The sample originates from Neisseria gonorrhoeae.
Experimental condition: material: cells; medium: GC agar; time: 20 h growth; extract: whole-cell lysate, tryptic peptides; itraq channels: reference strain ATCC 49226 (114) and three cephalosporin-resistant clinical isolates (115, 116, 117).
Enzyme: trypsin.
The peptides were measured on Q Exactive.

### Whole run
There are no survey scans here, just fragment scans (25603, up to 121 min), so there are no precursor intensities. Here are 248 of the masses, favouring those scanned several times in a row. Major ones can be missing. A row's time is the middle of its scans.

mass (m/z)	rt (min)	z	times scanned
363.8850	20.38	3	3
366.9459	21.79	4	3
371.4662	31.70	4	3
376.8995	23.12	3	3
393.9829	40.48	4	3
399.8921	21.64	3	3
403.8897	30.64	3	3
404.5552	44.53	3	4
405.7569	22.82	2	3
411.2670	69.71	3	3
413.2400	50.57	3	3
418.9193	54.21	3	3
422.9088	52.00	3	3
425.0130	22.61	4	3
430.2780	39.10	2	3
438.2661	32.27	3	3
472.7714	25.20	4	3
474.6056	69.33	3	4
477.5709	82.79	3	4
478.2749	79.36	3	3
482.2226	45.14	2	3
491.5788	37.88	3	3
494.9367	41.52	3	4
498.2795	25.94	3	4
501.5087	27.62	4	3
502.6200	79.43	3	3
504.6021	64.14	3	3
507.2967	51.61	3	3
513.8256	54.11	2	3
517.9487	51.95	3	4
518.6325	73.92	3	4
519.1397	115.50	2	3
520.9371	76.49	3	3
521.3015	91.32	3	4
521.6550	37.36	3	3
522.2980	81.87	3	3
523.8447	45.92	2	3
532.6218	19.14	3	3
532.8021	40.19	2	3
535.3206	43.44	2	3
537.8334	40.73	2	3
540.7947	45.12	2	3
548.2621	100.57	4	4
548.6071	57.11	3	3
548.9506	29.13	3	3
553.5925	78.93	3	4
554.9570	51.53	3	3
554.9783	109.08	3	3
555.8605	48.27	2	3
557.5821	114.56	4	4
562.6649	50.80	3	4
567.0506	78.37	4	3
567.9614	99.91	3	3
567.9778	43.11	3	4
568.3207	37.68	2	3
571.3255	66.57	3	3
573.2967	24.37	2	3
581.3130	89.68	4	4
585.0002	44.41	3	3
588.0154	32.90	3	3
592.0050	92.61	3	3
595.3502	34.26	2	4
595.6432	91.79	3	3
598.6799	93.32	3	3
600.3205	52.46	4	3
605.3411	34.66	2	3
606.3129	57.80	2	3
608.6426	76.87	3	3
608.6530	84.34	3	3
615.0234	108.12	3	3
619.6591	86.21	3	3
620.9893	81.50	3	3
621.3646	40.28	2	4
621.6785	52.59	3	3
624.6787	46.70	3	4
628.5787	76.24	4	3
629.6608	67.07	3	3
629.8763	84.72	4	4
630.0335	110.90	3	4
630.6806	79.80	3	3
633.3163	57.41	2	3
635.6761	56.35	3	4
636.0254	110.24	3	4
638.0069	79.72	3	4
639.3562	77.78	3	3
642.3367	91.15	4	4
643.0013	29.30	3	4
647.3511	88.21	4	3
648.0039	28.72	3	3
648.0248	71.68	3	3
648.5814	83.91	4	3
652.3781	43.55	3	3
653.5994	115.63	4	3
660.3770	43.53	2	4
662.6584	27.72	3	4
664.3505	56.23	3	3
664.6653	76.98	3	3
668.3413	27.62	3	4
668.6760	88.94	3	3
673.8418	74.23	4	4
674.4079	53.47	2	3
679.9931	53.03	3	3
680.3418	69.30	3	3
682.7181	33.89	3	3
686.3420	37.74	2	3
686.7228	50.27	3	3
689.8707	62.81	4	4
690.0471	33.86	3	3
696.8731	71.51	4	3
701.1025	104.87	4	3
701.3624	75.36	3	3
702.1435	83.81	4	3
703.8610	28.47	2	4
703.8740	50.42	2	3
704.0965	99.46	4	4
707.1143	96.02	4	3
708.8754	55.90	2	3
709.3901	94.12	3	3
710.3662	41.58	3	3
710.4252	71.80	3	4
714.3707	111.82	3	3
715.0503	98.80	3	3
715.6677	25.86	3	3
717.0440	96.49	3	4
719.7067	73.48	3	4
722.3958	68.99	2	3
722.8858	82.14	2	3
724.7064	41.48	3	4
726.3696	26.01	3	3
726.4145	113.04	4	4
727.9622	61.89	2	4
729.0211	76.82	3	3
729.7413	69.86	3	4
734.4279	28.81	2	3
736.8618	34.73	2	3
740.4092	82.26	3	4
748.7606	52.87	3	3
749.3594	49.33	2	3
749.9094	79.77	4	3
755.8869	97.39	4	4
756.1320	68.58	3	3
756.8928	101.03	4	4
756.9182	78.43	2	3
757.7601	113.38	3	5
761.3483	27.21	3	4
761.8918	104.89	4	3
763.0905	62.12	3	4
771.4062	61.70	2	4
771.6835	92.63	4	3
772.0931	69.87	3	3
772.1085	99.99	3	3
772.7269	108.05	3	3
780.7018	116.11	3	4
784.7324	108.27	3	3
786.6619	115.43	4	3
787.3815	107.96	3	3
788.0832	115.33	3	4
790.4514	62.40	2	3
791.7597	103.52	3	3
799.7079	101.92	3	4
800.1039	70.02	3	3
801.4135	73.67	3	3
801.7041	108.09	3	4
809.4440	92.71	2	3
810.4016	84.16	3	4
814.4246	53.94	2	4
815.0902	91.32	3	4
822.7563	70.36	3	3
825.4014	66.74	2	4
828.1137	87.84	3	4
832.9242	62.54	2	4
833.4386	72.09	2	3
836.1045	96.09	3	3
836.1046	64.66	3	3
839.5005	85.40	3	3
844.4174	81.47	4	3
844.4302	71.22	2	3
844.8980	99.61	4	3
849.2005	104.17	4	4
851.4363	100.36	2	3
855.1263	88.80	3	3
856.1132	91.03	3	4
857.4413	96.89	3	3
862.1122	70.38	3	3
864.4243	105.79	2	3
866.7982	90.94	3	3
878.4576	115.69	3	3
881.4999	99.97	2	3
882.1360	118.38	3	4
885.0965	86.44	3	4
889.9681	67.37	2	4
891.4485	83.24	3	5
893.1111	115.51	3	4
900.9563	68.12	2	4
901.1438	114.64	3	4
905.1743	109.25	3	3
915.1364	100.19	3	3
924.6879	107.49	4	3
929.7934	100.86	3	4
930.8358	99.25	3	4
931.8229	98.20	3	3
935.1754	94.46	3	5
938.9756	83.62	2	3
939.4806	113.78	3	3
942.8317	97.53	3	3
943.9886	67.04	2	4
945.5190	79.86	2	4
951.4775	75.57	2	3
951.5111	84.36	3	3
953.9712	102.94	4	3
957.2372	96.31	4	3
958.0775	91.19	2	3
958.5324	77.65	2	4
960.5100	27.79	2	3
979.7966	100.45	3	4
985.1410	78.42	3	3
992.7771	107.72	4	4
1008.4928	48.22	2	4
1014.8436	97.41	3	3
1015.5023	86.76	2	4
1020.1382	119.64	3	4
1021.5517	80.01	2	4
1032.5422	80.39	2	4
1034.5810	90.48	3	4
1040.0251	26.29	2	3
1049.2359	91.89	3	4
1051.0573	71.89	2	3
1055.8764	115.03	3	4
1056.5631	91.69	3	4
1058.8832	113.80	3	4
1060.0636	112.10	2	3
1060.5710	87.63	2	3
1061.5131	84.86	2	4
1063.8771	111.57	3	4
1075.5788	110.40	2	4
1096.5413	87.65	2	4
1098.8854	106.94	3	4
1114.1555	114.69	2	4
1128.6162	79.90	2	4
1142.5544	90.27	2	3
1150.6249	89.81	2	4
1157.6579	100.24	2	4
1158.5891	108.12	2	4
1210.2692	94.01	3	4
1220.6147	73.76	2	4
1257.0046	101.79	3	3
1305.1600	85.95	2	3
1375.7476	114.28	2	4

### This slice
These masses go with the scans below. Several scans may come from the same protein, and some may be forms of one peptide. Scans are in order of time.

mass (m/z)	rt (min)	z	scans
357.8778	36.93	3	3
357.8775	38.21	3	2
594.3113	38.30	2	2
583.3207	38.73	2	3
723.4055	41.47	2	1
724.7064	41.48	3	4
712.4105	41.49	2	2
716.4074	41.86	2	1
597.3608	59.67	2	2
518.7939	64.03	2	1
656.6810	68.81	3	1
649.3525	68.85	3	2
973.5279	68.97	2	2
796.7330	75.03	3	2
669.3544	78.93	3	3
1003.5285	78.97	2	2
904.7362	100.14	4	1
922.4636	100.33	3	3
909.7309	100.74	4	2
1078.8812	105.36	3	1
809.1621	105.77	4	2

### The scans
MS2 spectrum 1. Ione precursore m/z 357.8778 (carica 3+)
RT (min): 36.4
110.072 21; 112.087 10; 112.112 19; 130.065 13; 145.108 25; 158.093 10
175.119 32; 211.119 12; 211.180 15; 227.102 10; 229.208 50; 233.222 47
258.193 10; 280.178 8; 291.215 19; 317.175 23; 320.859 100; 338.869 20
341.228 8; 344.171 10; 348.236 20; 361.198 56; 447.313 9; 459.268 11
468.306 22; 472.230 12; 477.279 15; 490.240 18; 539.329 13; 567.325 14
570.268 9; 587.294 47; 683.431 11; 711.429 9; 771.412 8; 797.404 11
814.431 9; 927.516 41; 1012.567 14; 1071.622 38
Assigned peaks: 112.087 (R-NH3 immonium), 145.108 (tag ion), 158.093 (y1-NH3), 175.119 (y1), 258.193 (b1), 344.171 (y2-NH3), 361.198 (y2), 468.306 (b3-NH3), 472.230 (y3-H2O), 490.240 (y3), 570.268 (y4-NH3), 587.294 (y4), 683.431 (a5), 711.429 (b5), 797.404 (y6-NH3), 814.431 (y6), 1071.622 (p)
Potential peptides:
* [+144.1021]-LARPEWR | 99%

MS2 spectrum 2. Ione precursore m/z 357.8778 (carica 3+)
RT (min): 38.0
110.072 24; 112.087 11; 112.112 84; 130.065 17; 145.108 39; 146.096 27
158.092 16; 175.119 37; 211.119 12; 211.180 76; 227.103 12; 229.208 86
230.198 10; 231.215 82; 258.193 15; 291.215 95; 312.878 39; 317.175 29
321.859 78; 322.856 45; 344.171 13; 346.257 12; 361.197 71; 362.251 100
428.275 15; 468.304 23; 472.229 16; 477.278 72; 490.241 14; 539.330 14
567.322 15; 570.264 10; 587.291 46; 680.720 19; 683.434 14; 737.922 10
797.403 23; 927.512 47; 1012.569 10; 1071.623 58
Same precursor as scan 1, but 2 min later. Shared peaks include that scan's b1, y1, y2, y3 and y4.
Assigned peaks: 112.087 (R-NH3 immonium), 145.108 (tag ion), 158.092 (y1-NH3), 175.119 (y1), 230.198 (a1), 258.193 (b1), 344.171 (y2-NH3), 361.197 (y2), 468.304 (b3-NH3), 472.229 (y3-H2O), 490.241 (y3), 570.264 (y4-NH3), 587.291 (y4), 797.403 (y6-NH3), 1071.623 (p)
Potential peptides:
* [+144.1021]-LARPEWR | 99%

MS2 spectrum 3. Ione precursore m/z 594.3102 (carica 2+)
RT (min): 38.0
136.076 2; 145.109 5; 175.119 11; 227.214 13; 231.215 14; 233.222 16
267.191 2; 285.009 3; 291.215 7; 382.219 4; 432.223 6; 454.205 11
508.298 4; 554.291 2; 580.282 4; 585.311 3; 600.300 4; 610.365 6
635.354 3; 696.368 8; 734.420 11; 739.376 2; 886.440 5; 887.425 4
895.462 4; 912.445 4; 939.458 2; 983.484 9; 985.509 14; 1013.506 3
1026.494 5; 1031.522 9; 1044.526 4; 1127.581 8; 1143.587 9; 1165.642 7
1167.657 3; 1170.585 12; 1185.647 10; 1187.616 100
Assigned peaks: 136.076 (Y immonium), 145.109 (tag ion), 175.119 (y1), 454.205 (b3), 585.311 (p-H2O 2+), 635.354 (y5), 734.420 (y6), 985.509 (a8), 1013.506 (b8), 1187.616 (p)
Potential peptides:
* [+144.1021]-ATDVPTYVR + a sodium ion in place of a proton (+21.982 Da) (site open) | 40%
* something unlisted | 60%

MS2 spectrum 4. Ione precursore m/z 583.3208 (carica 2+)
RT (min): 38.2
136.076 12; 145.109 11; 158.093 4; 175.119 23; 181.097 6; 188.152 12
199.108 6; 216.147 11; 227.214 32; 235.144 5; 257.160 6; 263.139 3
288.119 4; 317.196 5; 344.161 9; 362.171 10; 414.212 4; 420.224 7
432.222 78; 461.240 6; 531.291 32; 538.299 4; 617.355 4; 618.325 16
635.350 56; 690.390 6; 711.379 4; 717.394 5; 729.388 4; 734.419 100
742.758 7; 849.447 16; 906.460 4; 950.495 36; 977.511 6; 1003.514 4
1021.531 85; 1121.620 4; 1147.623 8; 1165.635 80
Assigned peaks: 136.076 (Y immonium), 145.109 (tag ion), 158.093 (y1-NH3), 175.119 (y1), 181.097 (int PT-H2O), 188.152 (a1), 199.108 (int PT), 216.147 (b1), 235.144 (int YV-CO), 257.160 (y2-NH3), 263.139 (int YV), 317.196 (b2), 344.161 (int PTY-H2O), 362.171 (int PTY), 414.212 (b3-H2O), 420.224 (y3-NH3), 432.222 (b3), 461.240 (int VPTY), 531.291 (b4), 538.299 (y4), 618.325 (y5-NH3), 635.350 (y5), 711.379 (b6-H2O), 717.394 (y6-NH3), 729.388 (b6), 734.419 (y6), 849.447 (y7), 950.495 (y8), 1165.635 (p)
Potential peptides:
* [+144.1021]-ATDVPTYVR | 99%

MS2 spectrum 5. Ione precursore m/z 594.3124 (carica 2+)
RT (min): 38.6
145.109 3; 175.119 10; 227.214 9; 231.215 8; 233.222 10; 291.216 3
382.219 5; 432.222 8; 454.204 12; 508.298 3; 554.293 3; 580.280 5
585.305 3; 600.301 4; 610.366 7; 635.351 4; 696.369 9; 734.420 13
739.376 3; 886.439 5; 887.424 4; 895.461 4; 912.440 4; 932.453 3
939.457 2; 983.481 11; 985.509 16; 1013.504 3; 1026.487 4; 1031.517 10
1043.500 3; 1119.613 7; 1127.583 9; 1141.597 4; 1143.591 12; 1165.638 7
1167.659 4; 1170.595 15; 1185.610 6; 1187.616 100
Assigned peaks: 145.109 (tag ion), 175.119 (y1), 454.204 (b3), 585.305 (p-H2O 2+), 635.351 (y5), 734.420 (y6), 985.509 (a8), 1013.504 (b8), 1187.616 (p)
Potential peptides:
* [+144.1021]-ATDVPTYVR + a sodium ion in place of a proton (+21.982 Da) (site open) | 40%
* something unlisted | 60%

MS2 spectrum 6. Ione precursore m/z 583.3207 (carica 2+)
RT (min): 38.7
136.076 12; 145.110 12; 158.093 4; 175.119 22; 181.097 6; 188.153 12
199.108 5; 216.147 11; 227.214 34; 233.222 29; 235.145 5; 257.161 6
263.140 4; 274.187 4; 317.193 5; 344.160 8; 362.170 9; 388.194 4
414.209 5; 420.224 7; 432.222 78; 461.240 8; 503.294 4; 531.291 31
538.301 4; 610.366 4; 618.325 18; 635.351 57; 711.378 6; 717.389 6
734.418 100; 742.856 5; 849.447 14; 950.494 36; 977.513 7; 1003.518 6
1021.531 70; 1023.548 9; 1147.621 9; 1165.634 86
Same precursor as scan 4. Shared peaks include that scan's b3, b4, y1, y4, y5, y6, y7 and y8.
Assigned peaks: 136.076 (Y immonium), 145.110 (tag ion), 158.093 (y1-NH3), 175.119 (y1), 181.097 (int PT-H2O), 188.153 (a1), 199.108 (int PT), 216.147 (b1), 235.145 (int YV-CO), 257.161 (y2-NH3), 263.140 (int YV), 274.187 (y2), 317.193 (b2), 344.160 (int PTY-H2O), 362.170 (int PTY), 414.209 (b3-H2O), 420.224 (y3-NH3), 432.222 (b3), 461.240 (int VPTY), 503.294 (a4), 531.291 (b4), 538.301 (y4), 618.325 (y5-NH3), 635.351 (y5), 711.378 (b6-H2O), 717.389 (y6-NH3), 734.418 (y6), 849.447 (y7), 950.494 (y8), 1165.634 (p)
Potential peptides:
* [+144.1021]-ATDVPTYVR | 99%

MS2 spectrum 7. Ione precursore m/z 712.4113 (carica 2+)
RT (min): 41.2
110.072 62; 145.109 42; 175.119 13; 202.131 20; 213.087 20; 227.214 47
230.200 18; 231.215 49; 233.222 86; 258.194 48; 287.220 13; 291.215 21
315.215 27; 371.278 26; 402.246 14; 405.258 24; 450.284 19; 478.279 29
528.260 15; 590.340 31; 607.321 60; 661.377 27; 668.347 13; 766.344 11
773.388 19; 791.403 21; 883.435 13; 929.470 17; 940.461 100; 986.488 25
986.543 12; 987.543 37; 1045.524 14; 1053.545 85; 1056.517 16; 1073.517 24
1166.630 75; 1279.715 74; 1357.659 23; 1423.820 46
Assigned peaks: 110.072 (H immonium), 145.109 (tag ion), 175.119 (y1), 230.200 (a1), 258.194 (b1), 371.278 (b2), 402.246 (y3), 668.347 (y5), 883.435 (y7), 940.461 (y8), 1053.545 (y9), 1166.630 (y10), 1423.820 (p)
Potential peptides:
* [+144.1021]-LIIGTNHENIR | 99%

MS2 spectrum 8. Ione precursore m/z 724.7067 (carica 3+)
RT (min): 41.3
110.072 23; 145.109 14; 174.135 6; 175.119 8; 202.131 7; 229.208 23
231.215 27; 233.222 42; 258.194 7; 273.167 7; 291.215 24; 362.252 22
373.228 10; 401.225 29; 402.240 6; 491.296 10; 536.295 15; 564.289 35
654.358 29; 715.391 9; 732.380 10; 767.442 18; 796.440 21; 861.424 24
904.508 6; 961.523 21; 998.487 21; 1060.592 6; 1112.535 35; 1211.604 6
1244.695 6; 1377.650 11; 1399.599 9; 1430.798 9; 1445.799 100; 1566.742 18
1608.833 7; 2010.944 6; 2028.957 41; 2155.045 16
Assigned peaks: -
Potential peptides: unknown

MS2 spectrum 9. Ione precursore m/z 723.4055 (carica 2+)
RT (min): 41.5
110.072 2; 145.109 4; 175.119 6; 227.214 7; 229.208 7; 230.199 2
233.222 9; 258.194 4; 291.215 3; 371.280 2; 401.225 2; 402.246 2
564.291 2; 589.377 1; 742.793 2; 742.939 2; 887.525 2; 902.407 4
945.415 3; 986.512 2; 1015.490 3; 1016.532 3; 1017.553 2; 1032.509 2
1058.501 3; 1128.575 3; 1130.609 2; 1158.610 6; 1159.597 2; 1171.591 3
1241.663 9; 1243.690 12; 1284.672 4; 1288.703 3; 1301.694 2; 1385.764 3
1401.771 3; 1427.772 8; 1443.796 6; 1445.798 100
Assigned peaks: 110.072 (H immonium), 145.109 (tag ion), 175.119 (y1), 230.199 (a1), 258.194 (b1), 371.280 (b2), 402.246 (y3), 945.415 (y8-NH3), 1058.501 (y9-NH3), 1130.609 (a9), 1158.610 (b9), 1171.591 (y10-NH3), 1445.798 (p)
Potential peptides:
* [+144.1021]-LIIGTNHENIR, carrying a sodium ion in place of a proton (+21.982 Da) at an undetermined site | 40%
* something unlisted | 60%

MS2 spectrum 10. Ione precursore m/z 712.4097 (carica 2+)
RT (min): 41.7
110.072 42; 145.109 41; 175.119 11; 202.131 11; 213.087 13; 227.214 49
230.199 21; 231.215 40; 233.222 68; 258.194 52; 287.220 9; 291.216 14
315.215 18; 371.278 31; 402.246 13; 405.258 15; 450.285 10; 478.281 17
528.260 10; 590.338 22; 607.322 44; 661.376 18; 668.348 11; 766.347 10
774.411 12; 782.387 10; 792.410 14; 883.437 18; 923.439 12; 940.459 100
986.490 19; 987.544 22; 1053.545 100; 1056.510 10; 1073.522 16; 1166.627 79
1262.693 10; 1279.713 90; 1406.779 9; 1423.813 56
Same precursor as scan 7. Shared peaks include scan 7's b2, y1, y3, y5, y7, y8, y9 and y10.
Assigned peaks: 110.072 (H immonium), 145.109 (tag ion), 175.119 (y1), 230.199 (a1), 258.194 (b1), 371.278 (b2), 402.246 (y3), 668.348 (y5), 782.387 (y6), 883.437 (y7), 923.439 (y8-NH3), 940.459 (y8), 1053.545 (y9), 1166.627 (y10), 1423.813 (p)
Potential peptides:
* [+144.1021]-LIIGTNHENIR | 99%

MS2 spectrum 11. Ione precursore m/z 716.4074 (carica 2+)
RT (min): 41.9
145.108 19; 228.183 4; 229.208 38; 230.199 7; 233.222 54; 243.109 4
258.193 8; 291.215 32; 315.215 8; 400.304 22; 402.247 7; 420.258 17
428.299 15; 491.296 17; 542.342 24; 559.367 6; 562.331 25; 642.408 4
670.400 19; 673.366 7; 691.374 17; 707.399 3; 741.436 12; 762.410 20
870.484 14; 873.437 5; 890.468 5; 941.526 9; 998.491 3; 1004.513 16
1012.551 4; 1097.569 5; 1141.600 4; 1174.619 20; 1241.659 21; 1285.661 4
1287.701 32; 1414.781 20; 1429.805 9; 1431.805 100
Assigned peaks: 145.108 (tag ion), 230.199 (a1), 243.109 (int NQ), 258.193 (b1), 291.215 (y1), 315.215 (b2), 400.304 (a3), 402.247 (y2-H2O), 420.258 (y2), 428.299 (b3), 491.296 (y3), 542.342 (b4), 562.331 (y4), 642.408 (a5), 670.400 (b5), 673.366 (y5-H2O), 691.374 (y5), 707.399 (p-H2O 2+), 741.436 (b6), 762.410 (y6), 870.484 (b7), 873.437 (y7-NH3), 890.468 (y7), 941.526 (b8), 1004.513 (y8), 1012.551 (b9), 1141.600 (b10), 1174.619 (y10), 1431.805 (p)
Potential peptides:
* [+144.1021]-LGLNQAEAAEK[+144.1021] | 99%

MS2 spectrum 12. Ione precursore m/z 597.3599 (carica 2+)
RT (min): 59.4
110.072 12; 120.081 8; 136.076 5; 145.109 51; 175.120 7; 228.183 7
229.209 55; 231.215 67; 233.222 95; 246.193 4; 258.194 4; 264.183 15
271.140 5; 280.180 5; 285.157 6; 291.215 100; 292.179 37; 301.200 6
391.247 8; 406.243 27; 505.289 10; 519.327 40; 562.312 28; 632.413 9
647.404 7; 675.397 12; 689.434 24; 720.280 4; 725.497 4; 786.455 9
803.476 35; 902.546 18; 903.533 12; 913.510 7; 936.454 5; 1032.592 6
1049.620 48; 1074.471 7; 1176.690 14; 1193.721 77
Assigned peaks: 120.081 (F immonium), 145.109 (tag ion), 264.183 (a1), 271.140 (int VNG), 285.157 (int NGI), 291.215 (y1), 292.179 (b1), 391.247 (b2), 406.243 (y2), 505.289 (b3), 519.327 (y3), 562.312 (b4), 632.413 (y4), 647.404 (a5), 675.397 (b5), 689.434 (y5), 786.455 (y6-NH3), 803.476 (y6), 902.546 (y7), 1193.721 (p)
Potential peptides:
* [+144.1021]-FVNGILDK[+144.1021] | 99%

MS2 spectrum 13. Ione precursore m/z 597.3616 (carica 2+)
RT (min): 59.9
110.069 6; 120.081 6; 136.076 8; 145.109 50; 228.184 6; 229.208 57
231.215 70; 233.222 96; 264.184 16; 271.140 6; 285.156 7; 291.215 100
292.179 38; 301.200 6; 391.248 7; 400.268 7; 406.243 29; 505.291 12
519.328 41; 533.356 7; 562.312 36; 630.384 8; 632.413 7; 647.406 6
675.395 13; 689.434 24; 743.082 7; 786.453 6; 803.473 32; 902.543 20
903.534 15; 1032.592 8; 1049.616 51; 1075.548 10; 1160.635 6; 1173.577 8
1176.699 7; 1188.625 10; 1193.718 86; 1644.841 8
The same precursor as scan 12. The peaks in common include that scan's b5, y1, y2, y3, y4, y5, y6 and y7.
Assigned peaks: 120.081 (F immonium), 145.109 (tag ion), 264.184 (a1), 271.140 (int VNG), 285.156 (int NGI), 291.215 (y1), 292.179 (b1), 391.248 (b2), 406.243 (y2), 505.291 (b3), 519.328 (y3), 562.312 (b4), 632.413 (y4), 647.406 (a5), 675.395 (b5), 689.434 (y5), 786.453 (y6-NH3), 803.473 (y6), 902.543 (y7), 1193.718 (p)
Potential peptides:
* [+144.1021]-FVNGILDK[+144.1021] | 99%

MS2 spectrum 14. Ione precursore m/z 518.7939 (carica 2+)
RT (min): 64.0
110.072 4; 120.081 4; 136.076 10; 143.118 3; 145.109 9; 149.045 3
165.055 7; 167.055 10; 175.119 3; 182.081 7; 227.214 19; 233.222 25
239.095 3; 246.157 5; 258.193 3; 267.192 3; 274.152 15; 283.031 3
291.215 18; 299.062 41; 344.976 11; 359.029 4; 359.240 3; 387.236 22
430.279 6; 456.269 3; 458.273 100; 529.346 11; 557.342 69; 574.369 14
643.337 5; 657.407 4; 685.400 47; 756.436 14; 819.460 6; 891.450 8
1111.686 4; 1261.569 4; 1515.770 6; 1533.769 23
Assigned peaks: 136.076 (Y immonium), 145.109 (tag ion), 182.081 (y1), 246.157 (a1), 274.152 (b1), 359.240 (a2), 387.236 (b2), 430.279 (a3), 458.273 (b3), 529.346 (a4), 557.342 (b4), 657.407 (a5), 685.400 (b5), 756.436 (b6)
Potential peptides:
* [+144.1021]-ELAVQAVY | 99%

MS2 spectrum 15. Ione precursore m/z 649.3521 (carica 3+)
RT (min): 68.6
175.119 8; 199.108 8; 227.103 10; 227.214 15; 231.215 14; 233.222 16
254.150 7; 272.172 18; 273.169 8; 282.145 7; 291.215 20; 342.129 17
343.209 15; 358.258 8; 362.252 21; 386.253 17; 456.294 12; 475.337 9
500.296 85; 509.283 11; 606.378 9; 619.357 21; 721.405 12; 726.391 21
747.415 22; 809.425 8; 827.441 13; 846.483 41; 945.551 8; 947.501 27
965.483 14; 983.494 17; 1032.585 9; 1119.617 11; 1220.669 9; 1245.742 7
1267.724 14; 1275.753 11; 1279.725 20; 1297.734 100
Assigned peaks: 175.119 (y1), 199.108 (int PE-CO), 227.103 (int PE), 272.172 (y2), 273.169 (b2), 343.209 (y3), 358.258 (a3), 386.253 (b3), 456.294 (y4), 500.296 (b4), 619.357 (y5), 726.391 (b6), 747.415 (y6), 809.425 (b7-H2O), 827.441 (b7), 846.483 (y7), 945.551 (y8), 983.494 (b9-H2O), 1032.585 (y9), 1119.617 (y10), 1220.669 (y11)
Potential peptides:
* [+144.1021]-GAINPETSSVVQYIAPR | 99%

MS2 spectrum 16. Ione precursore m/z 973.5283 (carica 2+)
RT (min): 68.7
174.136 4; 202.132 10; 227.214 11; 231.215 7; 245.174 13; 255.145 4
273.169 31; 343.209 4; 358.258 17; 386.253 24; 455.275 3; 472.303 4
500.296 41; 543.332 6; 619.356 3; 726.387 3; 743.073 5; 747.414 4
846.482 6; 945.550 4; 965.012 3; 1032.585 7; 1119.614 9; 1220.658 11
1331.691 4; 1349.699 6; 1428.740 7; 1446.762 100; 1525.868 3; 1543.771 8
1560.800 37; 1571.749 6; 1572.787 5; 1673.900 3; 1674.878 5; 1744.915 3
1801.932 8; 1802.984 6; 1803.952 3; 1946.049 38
Same neutral mass as scan 15, at another charge and at about the same time. Recurring here: that scan's y3, y5, y6, y7, y8, y9, y10 and y11.
Assigned peaks: 174.136 (a1), 202.132 (b1), 245.174 (a2), 255.145 (y2-NH3), 273.169 (b2), 343.209 (y3), 358.258 (a3), 386.253 (b3), 472.303 (a4), 500.296 (b4), 619.356 (y5), 726.387 (b6), 747.414 (y6), 846.482 (y7), 945.550 (y8), 965.012 (p-NH3 2+), 1032.585 (y9), 1119.614 (y10), 1220.658 (y11), 1331.691 (y12-H2O), 1349.699 (y12), 1428.740 (y13-H2O), 1446.762 (y13), 1543.771 (y14-NH3), 1560.800 (y14), 1673.900 (y15), 1674.878 (b15), 1744.915 (y16), 1946.049 (p)
Potential peptides:
* [+144.1021]-GAINPETSSVVQYIAPR | 99%

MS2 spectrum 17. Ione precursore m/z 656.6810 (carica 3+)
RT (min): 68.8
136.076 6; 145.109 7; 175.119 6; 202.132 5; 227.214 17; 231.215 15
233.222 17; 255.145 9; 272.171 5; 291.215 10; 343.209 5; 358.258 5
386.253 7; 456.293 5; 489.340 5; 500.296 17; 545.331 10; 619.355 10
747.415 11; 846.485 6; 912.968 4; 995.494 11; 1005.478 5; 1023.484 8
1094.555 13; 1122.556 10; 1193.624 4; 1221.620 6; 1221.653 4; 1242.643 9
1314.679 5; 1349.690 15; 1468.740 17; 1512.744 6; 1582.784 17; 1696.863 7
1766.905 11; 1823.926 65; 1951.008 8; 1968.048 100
Relative to scan 16, this peptide measures about 21.98 Da heavier. The peaks in common include scan 16's b1, b3, b4, y3, y5, y6 and y7. Shifted by that mass: that scan's b15 to 1696.863, y13 to 1468.740, y14 to 1582.784, y16 to 1766.905.
Assigned peaks: 136.076 (Y immonium), 145.109 (tag ion), 175.119 (y1), 202.132 (b1), 255.145 (y2-NH3), 272.171 (y2), 343.209 (y3), 358.258 (a3), 386.253 (b3), 456.293 (y4), 500.296 (b4), 619.355 (y5), 747.415 (y6), 846.485 (y7), 995.494 (a9), 1005.478 (b9-H2O), 1023.484 (b9), 1094.555 (a10), 1122.556 (b10), 1193.624 (a11), 1221.620 (b11), 1349.690 (b12), 1468.740 (y13), 1512.744 (b13), 1582.784 (y14), 1696.863 (b15), 1766.905 (y16)
Potential peptides:
* [+144.1021]-GAINPETSSVVQYIAPR with a sodium ion in place of a proton (+21.982 Da) (unlocalised) | 90%

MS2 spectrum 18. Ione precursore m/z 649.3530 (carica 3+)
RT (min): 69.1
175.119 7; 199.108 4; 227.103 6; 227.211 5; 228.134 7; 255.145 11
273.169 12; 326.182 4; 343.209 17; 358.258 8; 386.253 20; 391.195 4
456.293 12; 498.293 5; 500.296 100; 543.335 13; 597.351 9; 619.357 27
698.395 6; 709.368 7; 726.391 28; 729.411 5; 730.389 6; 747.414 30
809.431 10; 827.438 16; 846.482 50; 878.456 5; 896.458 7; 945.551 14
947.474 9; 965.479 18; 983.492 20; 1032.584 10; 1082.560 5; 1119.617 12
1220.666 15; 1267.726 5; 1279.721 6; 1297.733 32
The same precursor as scan 15. The peaks in common include scan 15's y4, y5, y6, y7, y8, y9, y10 and y11.
Assigned peaks: 175.119 (y1), 199.108 (int PE-CO), 227.103 (int PE), 228.134 (int IN), 255.145 (y2-NH3), 273.169 (b2), 326.182 (y3-NH3), 343.209 (y3), 358.258 (a3), 386.253 (b3), 391.195 (int VQY), 456.293 (y4), 500.296 (b4), 597.351 (b5), 619.357 (y5), 698.395 (a6), 709.368 (b6-NH3), 726.391 (b6), 730.389 (y6-NH3), 747.414 (y6), 809.431 (b7-H2O), 827.438 (b7), 846.482 (y7), 896.458 (b8-H2O), 945.551 (y8), 983.492 (b9-H2O), 1032.584 (y9), 1082.560 (b10-H2O), 1119.617 (y10), 1220.666 (y11)
Potential peptides:
* [+144.1021]-GAINPETSSVVQYIAPR | 99%

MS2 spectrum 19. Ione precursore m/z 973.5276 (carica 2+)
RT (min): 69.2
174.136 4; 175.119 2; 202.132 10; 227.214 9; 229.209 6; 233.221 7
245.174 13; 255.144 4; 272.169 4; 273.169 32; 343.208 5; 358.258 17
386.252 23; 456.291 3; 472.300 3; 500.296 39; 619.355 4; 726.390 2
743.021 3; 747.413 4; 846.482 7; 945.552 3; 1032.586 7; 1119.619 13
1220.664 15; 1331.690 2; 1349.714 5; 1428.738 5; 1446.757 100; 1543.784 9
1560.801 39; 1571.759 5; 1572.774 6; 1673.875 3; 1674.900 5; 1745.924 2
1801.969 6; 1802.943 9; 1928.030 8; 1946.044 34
The same precursor as scan 16. The peaks in common include that scan's y8, y9, y10, y11, y12, y13, y14 and y15.
Assigned peaks: 174.136 (a1), 175.119 (y1), 202.132 (b1), 245.174 (a2), 255.144 (y2-NH3), 272.169 (y2), 273.169 (b2), 343.208 (y3), 358.258 (a3), 386.252 (b3), 456.291 (y4), 472.300 (a4), 500.296 (b4), 619.355 (y5), 726.390 (b6), 747.413 (y6), 846.482 (y7), 945.552 (y8), 1032.586 (y9), 1119.619 (y10), 1220.664 (y11), 1331.690 (y12-H2O), 1349.714 (y12), 1428.738 (y13-H2O), 1446.757 (y13), 1543.784 (y14-NH3), 1560.801 (y14), 1673.875 (y15), 1674.900 (b15), 1946.044 (p)
Potential peptides:
* [+144.1021]-GAINPETSSVVQYIAPR | 99%

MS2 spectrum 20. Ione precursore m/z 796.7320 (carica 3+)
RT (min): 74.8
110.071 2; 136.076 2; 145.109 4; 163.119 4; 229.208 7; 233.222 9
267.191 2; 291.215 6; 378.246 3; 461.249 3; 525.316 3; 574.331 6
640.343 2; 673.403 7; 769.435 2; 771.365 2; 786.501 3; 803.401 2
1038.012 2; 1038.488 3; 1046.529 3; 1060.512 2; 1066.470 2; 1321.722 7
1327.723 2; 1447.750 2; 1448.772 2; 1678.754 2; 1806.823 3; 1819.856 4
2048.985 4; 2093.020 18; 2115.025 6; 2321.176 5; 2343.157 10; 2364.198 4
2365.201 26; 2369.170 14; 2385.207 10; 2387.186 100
Assigned peaks: -
Potential peptides: unidentified

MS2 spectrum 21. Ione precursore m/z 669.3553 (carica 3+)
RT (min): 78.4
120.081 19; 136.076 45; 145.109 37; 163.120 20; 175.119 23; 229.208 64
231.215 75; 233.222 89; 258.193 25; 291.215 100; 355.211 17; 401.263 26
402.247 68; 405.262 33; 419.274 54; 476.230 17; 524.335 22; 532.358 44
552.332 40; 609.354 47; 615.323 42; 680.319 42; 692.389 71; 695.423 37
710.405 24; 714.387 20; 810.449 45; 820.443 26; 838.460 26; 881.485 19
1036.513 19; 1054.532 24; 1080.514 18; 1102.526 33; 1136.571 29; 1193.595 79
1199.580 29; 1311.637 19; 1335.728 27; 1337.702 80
Assigned peaks: 120.081 (F immonium), 136.076 (Y immonium), 145.109 (tag ion), 258.193 (b1), 291.215 (y1), 401.263 (y2-H2O), 402.247 (y2-NH3), 405.262 (b2), 419.274 (y2), 524.335 (a3), 532.358 (y3), 552.332 (b3), 609.354 (b4), 692.389 (b5-H2O), 695.423 (y4), 710.405 (b5), 810.449 (y5), 820.443 (b6-H2O), 838.460 (b6), 881.485 (y6), 1036.513 (b8-H2O), 1054.532 (b8), 1311.637 (b11)
Potential peptides:
* [+144.1021]-LFFGTQTN[+0.9840]AADYIQK[+144.1021] | 98%

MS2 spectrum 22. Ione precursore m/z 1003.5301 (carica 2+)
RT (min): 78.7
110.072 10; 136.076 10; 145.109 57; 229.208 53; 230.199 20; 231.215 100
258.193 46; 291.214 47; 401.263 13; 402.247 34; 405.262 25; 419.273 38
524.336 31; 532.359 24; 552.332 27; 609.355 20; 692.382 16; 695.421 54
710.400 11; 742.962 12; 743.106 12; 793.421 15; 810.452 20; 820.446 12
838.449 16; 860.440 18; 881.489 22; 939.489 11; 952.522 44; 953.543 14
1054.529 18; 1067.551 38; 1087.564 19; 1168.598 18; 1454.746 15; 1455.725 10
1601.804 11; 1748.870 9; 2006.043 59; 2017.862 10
The same neutral mass as scan 21, in a different charge state and at about the same time. The peaks in common include that scan's b6, b8, y1, y2, y3, y4, y5 and y6.
Assigned peaks: 136.076 (Y immonium), 145.109 (tag ion), 230.199 (a1), 258.193 (b1), 291.214 (y1), 401.263 (y2-H2O), 402.247 (y2-NH3), 405.262 (b2), 419.273 (y2), 524.336 (a3), 532.359 (y3), 552.332 (b3), 609.355 (b4), 692.382 (b5-H2O), 695.421 (y4), 710.400 (b5), 793.421 (y5-NH3), 810.452 (y5), 820.446 (b6-H2O), 838.449 (b6), 881.489 (y6), 952.522 (y7), 1054.529 (b8), 1067.551 (y8), 1168.598 (y9), 1454.746 (y12), 1601.804 (y13), 1748.870 (y14), 2006.043 (p)
Potential peptides:
* [+144.1021]-LFFGTQTN[+0.9840]AADYIQK[+144.1021] | 99%

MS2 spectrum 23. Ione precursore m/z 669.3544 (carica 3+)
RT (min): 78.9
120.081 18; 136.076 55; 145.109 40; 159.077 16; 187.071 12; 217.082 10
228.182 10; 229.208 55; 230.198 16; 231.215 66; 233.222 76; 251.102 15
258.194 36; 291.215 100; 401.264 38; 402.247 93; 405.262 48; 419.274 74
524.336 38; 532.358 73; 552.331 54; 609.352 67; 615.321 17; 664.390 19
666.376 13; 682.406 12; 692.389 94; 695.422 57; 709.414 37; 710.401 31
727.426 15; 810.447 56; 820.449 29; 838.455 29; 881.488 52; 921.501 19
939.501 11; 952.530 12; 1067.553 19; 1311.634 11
Same precursor as scan 21. Recurring here: scan 21's b6, b11, y1, y2, y3, y4, y5 and y6.
Assigned peaks: 120.081 (F immonium), 136.076 (Y immonium), 145.109 (tag ion), 159.077 (int GT), 187.071 (int N[+0.9840]A), 217.082 (int TN[+0.9840]), 230.198 (a1), 258.194 (b1), 291.215 (y1), 401.264 (y2-H2O), 402.247 (y2-NH3), 405.262 (b2), 419.274 (y2), 524.336 (a3), 532.358 (y3), 552.331 (b3), 609.352 (b4), 682.406 (a5), 692.389 (b5-H2O), 695.422 (y4), 710.401 (b5), 810.447 (y5), 820.449 (b6-H2O), 838.455 (b6), 881.488 (y6), 921.501 (b7-H2O), 939.501 (b7), 952.530 (y7), 1067.553 (y8), 1311.634 (b11)
Potential peptides:
* [+144.1021]-LFFGTQTN[+0.9840]AADYIQK[+144.1021] | 98%

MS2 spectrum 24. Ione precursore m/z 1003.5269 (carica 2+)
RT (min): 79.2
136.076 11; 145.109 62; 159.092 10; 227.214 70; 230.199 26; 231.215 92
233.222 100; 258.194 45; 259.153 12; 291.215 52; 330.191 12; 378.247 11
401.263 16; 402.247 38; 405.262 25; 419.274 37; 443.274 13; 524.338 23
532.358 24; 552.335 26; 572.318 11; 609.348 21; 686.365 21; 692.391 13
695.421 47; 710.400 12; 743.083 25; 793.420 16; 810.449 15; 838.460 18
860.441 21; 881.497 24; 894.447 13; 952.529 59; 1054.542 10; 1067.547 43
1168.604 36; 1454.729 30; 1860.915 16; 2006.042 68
The same neutral mass as scan 23, at another charge and at about the same time. The peaks in common include scan 23's b6, y1, y2, y3, y4, y5, y7 and y8.
Assigned peaks: 136.076 (Y immonium), 145.109 (tag ion), 230.199 (a1), 258.194 (b1), 291.215 (y1), 401.263 (y2-H2O), 402.247 (y2-NH3), 405.262 (b2), 419.274 (y2), 524.338 (a3), 532.358 (y3), 552.335 (b3), 609.348 (b4), 692.391 (b5-H2O), 695.421 (y4), 710.400 (b5), 793.420 (y5-NH3), 810.449 (y5), 838.460 (b6), 952.529 (y7), 1054.542 (b8), 1067.547 (y8), 1168.604 (y9), 1454.729 (y12), 2006.042 (p)
Potential peptides:
* [+144.1021]-LFFGTQTN[+0.9840]AADYIQK[+144.1021] | 99%

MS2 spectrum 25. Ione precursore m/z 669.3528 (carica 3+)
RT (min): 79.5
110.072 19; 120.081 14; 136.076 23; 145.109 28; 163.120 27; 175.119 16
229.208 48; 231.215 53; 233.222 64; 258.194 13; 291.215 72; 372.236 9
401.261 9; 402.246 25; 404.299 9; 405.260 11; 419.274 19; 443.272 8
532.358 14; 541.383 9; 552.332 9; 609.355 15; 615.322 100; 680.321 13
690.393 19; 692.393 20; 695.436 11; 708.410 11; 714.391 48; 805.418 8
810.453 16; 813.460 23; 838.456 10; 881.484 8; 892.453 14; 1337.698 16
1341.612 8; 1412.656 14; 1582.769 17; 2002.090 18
Same neutral mass as scan 24, at another charge and at about the same time. Recurring here: scan 24's b2, b3, b4, b6, y1, y2, y3 and y5.
Assigned peaks: 120.081 (F immonium), 136.076 (Y immonium), 145.109 (tag ion), 258.194 (b1), 291.215 (y1), 401.261 (y2-H2O), 402.246 (y2-NH3), 405.260 (b2), 419.274 (y2), 532.358 (y3), 552.332 (b3), 609.355 (b4), 692.393 (b5-H2O), 810.453 (y5), 838.456 (b6), 881.484 (y6)
Potential peptides:
* [+144.1021]-LFFGTQTN[+0.9840]AADYIQK[+144.1021] | 85%
* something unlisted | 15%

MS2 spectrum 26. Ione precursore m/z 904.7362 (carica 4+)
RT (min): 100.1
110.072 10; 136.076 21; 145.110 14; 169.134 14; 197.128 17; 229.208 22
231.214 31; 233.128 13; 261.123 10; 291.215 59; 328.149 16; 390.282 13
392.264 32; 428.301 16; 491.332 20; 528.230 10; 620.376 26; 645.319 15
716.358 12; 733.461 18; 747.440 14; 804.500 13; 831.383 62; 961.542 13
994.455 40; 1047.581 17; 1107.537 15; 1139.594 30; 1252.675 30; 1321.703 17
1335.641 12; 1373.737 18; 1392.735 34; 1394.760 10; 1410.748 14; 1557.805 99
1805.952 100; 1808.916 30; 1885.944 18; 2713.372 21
Assigned peaks: 110.072 (H immonium), 136.076 (Y immonium), 145.110 (tag ion), 169.134 (int PV-CO), 197.128 (int PV), 233.128 (int PY-CO), 261.123 (int PY), 291.215 (y1), 328.149 (int PET), 392.264 (y2), 428.301 (b3), 491.332 (y3), 620.376 (y4), 733.461 (y5), 804.500 (y6), 1047.581 (y8), 1139.594 (b9), 1252.675 (b10), 1321.703 (b11-H2O), 1392.735 (b12-H2O), 1410.748 (b12), 1557.805 (b13)
Potential peptides:
* [+144.1021]-AVLLTAC[+57.0215]HELSAM[+15.9949]PETPYPVIINEAIEVTK[+144.1021] picked at isotope +2 | 90%

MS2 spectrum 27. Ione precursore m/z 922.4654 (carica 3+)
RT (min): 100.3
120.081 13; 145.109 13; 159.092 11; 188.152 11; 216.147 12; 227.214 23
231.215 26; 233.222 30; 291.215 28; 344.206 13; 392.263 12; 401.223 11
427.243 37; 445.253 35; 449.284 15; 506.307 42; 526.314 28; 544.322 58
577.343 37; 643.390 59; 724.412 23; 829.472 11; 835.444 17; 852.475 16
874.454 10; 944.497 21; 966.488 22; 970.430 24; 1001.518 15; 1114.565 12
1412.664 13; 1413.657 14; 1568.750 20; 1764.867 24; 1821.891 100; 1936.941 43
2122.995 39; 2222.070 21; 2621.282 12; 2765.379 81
Assigned peaks: -
Potential peptides: unassigned

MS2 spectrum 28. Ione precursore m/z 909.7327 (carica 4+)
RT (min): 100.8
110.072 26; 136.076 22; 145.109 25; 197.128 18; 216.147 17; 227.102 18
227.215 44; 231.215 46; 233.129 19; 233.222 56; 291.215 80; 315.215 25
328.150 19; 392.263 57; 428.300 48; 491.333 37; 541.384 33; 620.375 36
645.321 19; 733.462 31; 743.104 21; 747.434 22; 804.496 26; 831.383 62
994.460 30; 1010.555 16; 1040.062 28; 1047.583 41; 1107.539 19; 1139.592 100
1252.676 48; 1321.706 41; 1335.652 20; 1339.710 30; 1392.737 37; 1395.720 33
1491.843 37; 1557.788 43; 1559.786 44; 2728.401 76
Assigned peaks: 110.072 (H immonium), 136.076 (Y immonium), 145.109 (tag ion), 197.128 (int PV), 216.147 (b1), 291.215 (y1), 315.215 (b2), 392.263 (y2), 428.300 (b3), 491.333 (y3), 541.384 (b4), 620.375 (y4), 733.462 (y5), 804.496 (y6), 1010.555 (b8), 1040.062 (y17 2+), 1047.583 (y8), 1139.592 (b9), 1252.676 (b10), 1321.706 (b11-H2O), 1339.710 (b11), 1392.737 (b12-H2O), 1557.788 (b13)
Potential peptides:
* [+144.1021]-AVLLTAC[+57.0215]HELSAM[+15.9949]PETPYPVIINEAIEVTK[+144.1021] + a sodium ion in place of a proton (+21.982 Da) (site open) | 90%

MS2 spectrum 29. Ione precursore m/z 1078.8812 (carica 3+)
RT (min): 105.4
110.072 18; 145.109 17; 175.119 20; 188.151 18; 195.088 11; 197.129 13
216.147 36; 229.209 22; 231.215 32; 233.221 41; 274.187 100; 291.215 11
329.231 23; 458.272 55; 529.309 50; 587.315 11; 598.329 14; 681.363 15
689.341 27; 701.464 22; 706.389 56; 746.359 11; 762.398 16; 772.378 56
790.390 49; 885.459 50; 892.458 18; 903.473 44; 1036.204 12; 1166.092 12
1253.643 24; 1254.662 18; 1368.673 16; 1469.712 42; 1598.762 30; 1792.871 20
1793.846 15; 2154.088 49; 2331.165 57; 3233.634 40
Assigned peaks: 110.072 (H immonium), 145.109 (tag ion), 175.119 (y1), 188.151 (a1), 195.088 (int GH), 197.129 (int PV), 216.147 (b1), 274.187 (y2), 329.231 (b2), 458.272 (b3), 529.309 (b4), 689.341 (b5), 706.389 (y6), 762.398 (a6), 772.378 (b6-H2O), 790.390 (b6), 885.459 (b7-H2O), 892.458 (y8), 903.473 (b7), 1166.092 (y22 2+), 1253.643 (y11), 1368.673 (y12), 1469.712 (y13), 1598.762 (y14), 2331.165 (y22), 3233.634 (p)
Potential peptides:
* [+144.1021]-AIEAC[+57.0215]TIPVVSGVGHETDFTLADFVADVR picked at isotope +1 | 99%

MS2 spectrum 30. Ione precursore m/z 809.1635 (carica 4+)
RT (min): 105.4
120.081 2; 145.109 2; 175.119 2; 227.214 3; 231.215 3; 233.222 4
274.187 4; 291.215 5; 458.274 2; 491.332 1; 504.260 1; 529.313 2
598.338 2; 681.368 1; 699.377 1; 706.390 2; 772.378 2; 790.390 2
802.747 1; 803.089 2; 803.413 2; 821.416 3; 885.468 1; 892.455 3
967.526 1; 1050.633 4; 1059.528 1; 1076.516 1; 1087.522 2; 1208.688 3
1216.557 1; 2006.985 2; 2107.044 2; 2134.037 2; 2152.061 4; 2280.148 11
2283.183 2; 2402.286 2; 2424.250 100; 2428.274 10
Assigned peaks: 120.081 (F immonium), 145.109 (tag ion), 175.119 (y1), 274.187 (y2), 458.274 (b3), 529.313 (b4), 706.390 (y6), 772.378 (b6-H2O), 790.390 (b6), 803.413 (y7-H2O), 821.416 (y7), 885.468 (b7-H2O), 892.455 (y8)
Potential peptides:
* [+144.1021]-AIEAC[+57.0215]TIPVVSGVGHETDFTLADFVADVR | 90%

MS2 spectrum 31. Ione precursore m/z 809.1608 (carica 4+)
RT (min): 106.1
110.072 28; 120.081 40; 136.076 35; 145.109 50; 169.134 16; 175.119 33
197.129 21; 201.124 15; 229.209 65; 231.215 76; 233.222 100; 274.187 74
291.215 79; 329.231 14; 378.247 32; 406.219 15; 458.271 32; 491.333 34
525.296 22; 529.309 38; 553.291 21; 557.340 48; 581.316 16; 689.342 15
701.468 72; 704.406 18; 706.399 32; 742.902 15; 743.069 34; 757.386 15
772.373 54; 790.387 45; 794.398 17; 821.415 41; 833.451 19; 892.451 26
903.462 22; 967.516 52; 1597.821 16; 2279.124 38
The same precursor as scan 30. Recurring here: scan 30's b3, b4, b6, y1, y2, y7 and y8.
Assigned peaks: 110.072 (H immonium), 120.081 (F immonium), 145.109 (tag ion), 175.119 (y1), 274.187 (y2), 329.231 (b2), 458.271 (b3), 529.309 (b4), 689.342 (b5), 772.373 (b6-H2O), 790.387 (b6), 821.415 (y7), 892.451 (y8)
Potential peptides:
* [+144.1021]-AIEAC[+57.0215]TIPVVSGVGHETDFTLADFVADVR | 90%
Probable co-eluting peptide: [+144.1021]-IALDFEQTGISM[+15.9949]DQQVLEYADPLLSK[+144.1021] (4+, m/z 807.92): 291.215 (y1), 378.247 (y2), 491.333 (y3), 557.340 (b4), 701.468 (y5), 704.406 (b5), 833.451 (b6)

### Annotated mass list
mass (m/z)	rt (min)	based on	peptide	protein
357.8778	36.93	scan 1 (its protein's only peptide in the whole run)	[+144.1021]-LARPEWR	yabJ (rests on one peptide)
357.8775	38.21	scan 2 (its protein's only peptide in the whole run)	[+144.1021]-LARPEWR	yabJ (rests on one peptide)
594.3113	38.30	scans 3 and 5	[+144.1021]-ATDVPTYVR, carrying a sodium ion in place of a proton (+21.982 Da) at an undetermined site (only a guess)	hisG, if the peptide is right
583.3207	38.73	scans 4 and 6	[+144.1021]-ATDVPTYVR	hisG
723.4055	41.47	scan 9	[+144.1021]-LIIGTNHENIR plus a sodium ion in place of a proton (+21.982 Da), site not determined (only a guess)	hisG, if the peptide is right
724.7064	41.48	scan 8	unknown	-
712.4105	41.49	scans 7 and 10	[+144.1021]-LIIGTNHENIR	hisG
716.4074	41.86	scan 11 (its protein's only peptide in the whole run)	[+144.1021]-LGLNQAEAAEK[+144.1021]	Phage repressor (A0A1D3I9E8) (rests on one peptide)
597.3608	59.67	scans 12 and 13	[+144.1021]-FVNGILDK[+144.1021]	nusB
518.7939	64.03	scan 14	[+144.1021]-ELAVQAVY	nusB
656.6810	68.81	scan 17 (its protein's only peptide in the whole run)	[+144.1021]-GAINPETSSVVQYIAPR, carrying a sodium ion in place of a proton (+21.982 Da) at an undetermined site	Membrane protein (A0AB74EDX7) (rests on one peptide)
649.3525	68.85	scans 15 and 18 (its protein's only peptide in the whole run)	[+144.1021]-GAINPETSSVVQYIAPR	Membrane protein (A0AB74EDX7) (rests on one peptide)
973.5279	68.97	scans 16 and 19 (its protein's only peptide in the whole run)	[+144.1021]-GAINPETSSVVQYIAPR	Membrane protein (A0AB74EDX7) (rests on one peptide)
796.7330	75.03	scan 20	unknown	-
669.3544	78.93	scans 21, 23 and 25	[+144.1021]-LFFGTQTN[+0.9840]AADYIQK[+144.1021]	nusB
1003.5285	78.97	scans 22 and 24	[+144.1021]-LFFGTQTN[+0.9840]AADYIQK[+144.1021]	nusB
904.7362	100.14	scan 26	[+144.1021]-AVLLTAC[+57.0215]HELSAM[+15.9949]PETPYPVIINEAIEVTK[+144.1021] picked at isotope +2	nusB
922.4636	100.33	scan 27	unknown	-
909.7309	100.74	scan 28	[+144.1021]-AVLLTAC[+57.0215]HELSAM[+15.9949]PETPYPVIINEAIEVTK[+144.1021] with a sodium ion in place of a proton (+21.982 Da); the site is not settled	nusB
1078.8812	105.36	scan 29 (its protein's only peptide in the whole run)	[+144.1021]-AIEAC[+57.0215]TIPVVSGVGHETDFTLADFVADVR picked at isotope +1	xseA (rests on one peptide)
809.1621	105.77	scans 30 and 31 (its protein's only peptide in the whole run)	[+144.1021]-AIEAC[+57.0215]TIPVVSGVGHETDFTLADFVADVR	xseA (rests on one peptide)

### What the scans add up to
- Scans 4, 6, 7 and 10: 2 peptides of ATP phosphoribosyltransferase (hisG, Q5F7E0). These scans cover residues 40-50 and 56-64 of its 221 residues. Scans 3, 5 and 9 may belong here too.
- Scans 12, 13, 14, 21, 22, 23, 24, 25, 26 and 28: 4 peptides of Transcription antitermination protein NusB (nusB, Q5F9Y0). These scans cover residues 10-17, 50-64, 82-111 and 121-128 of its 141 residues.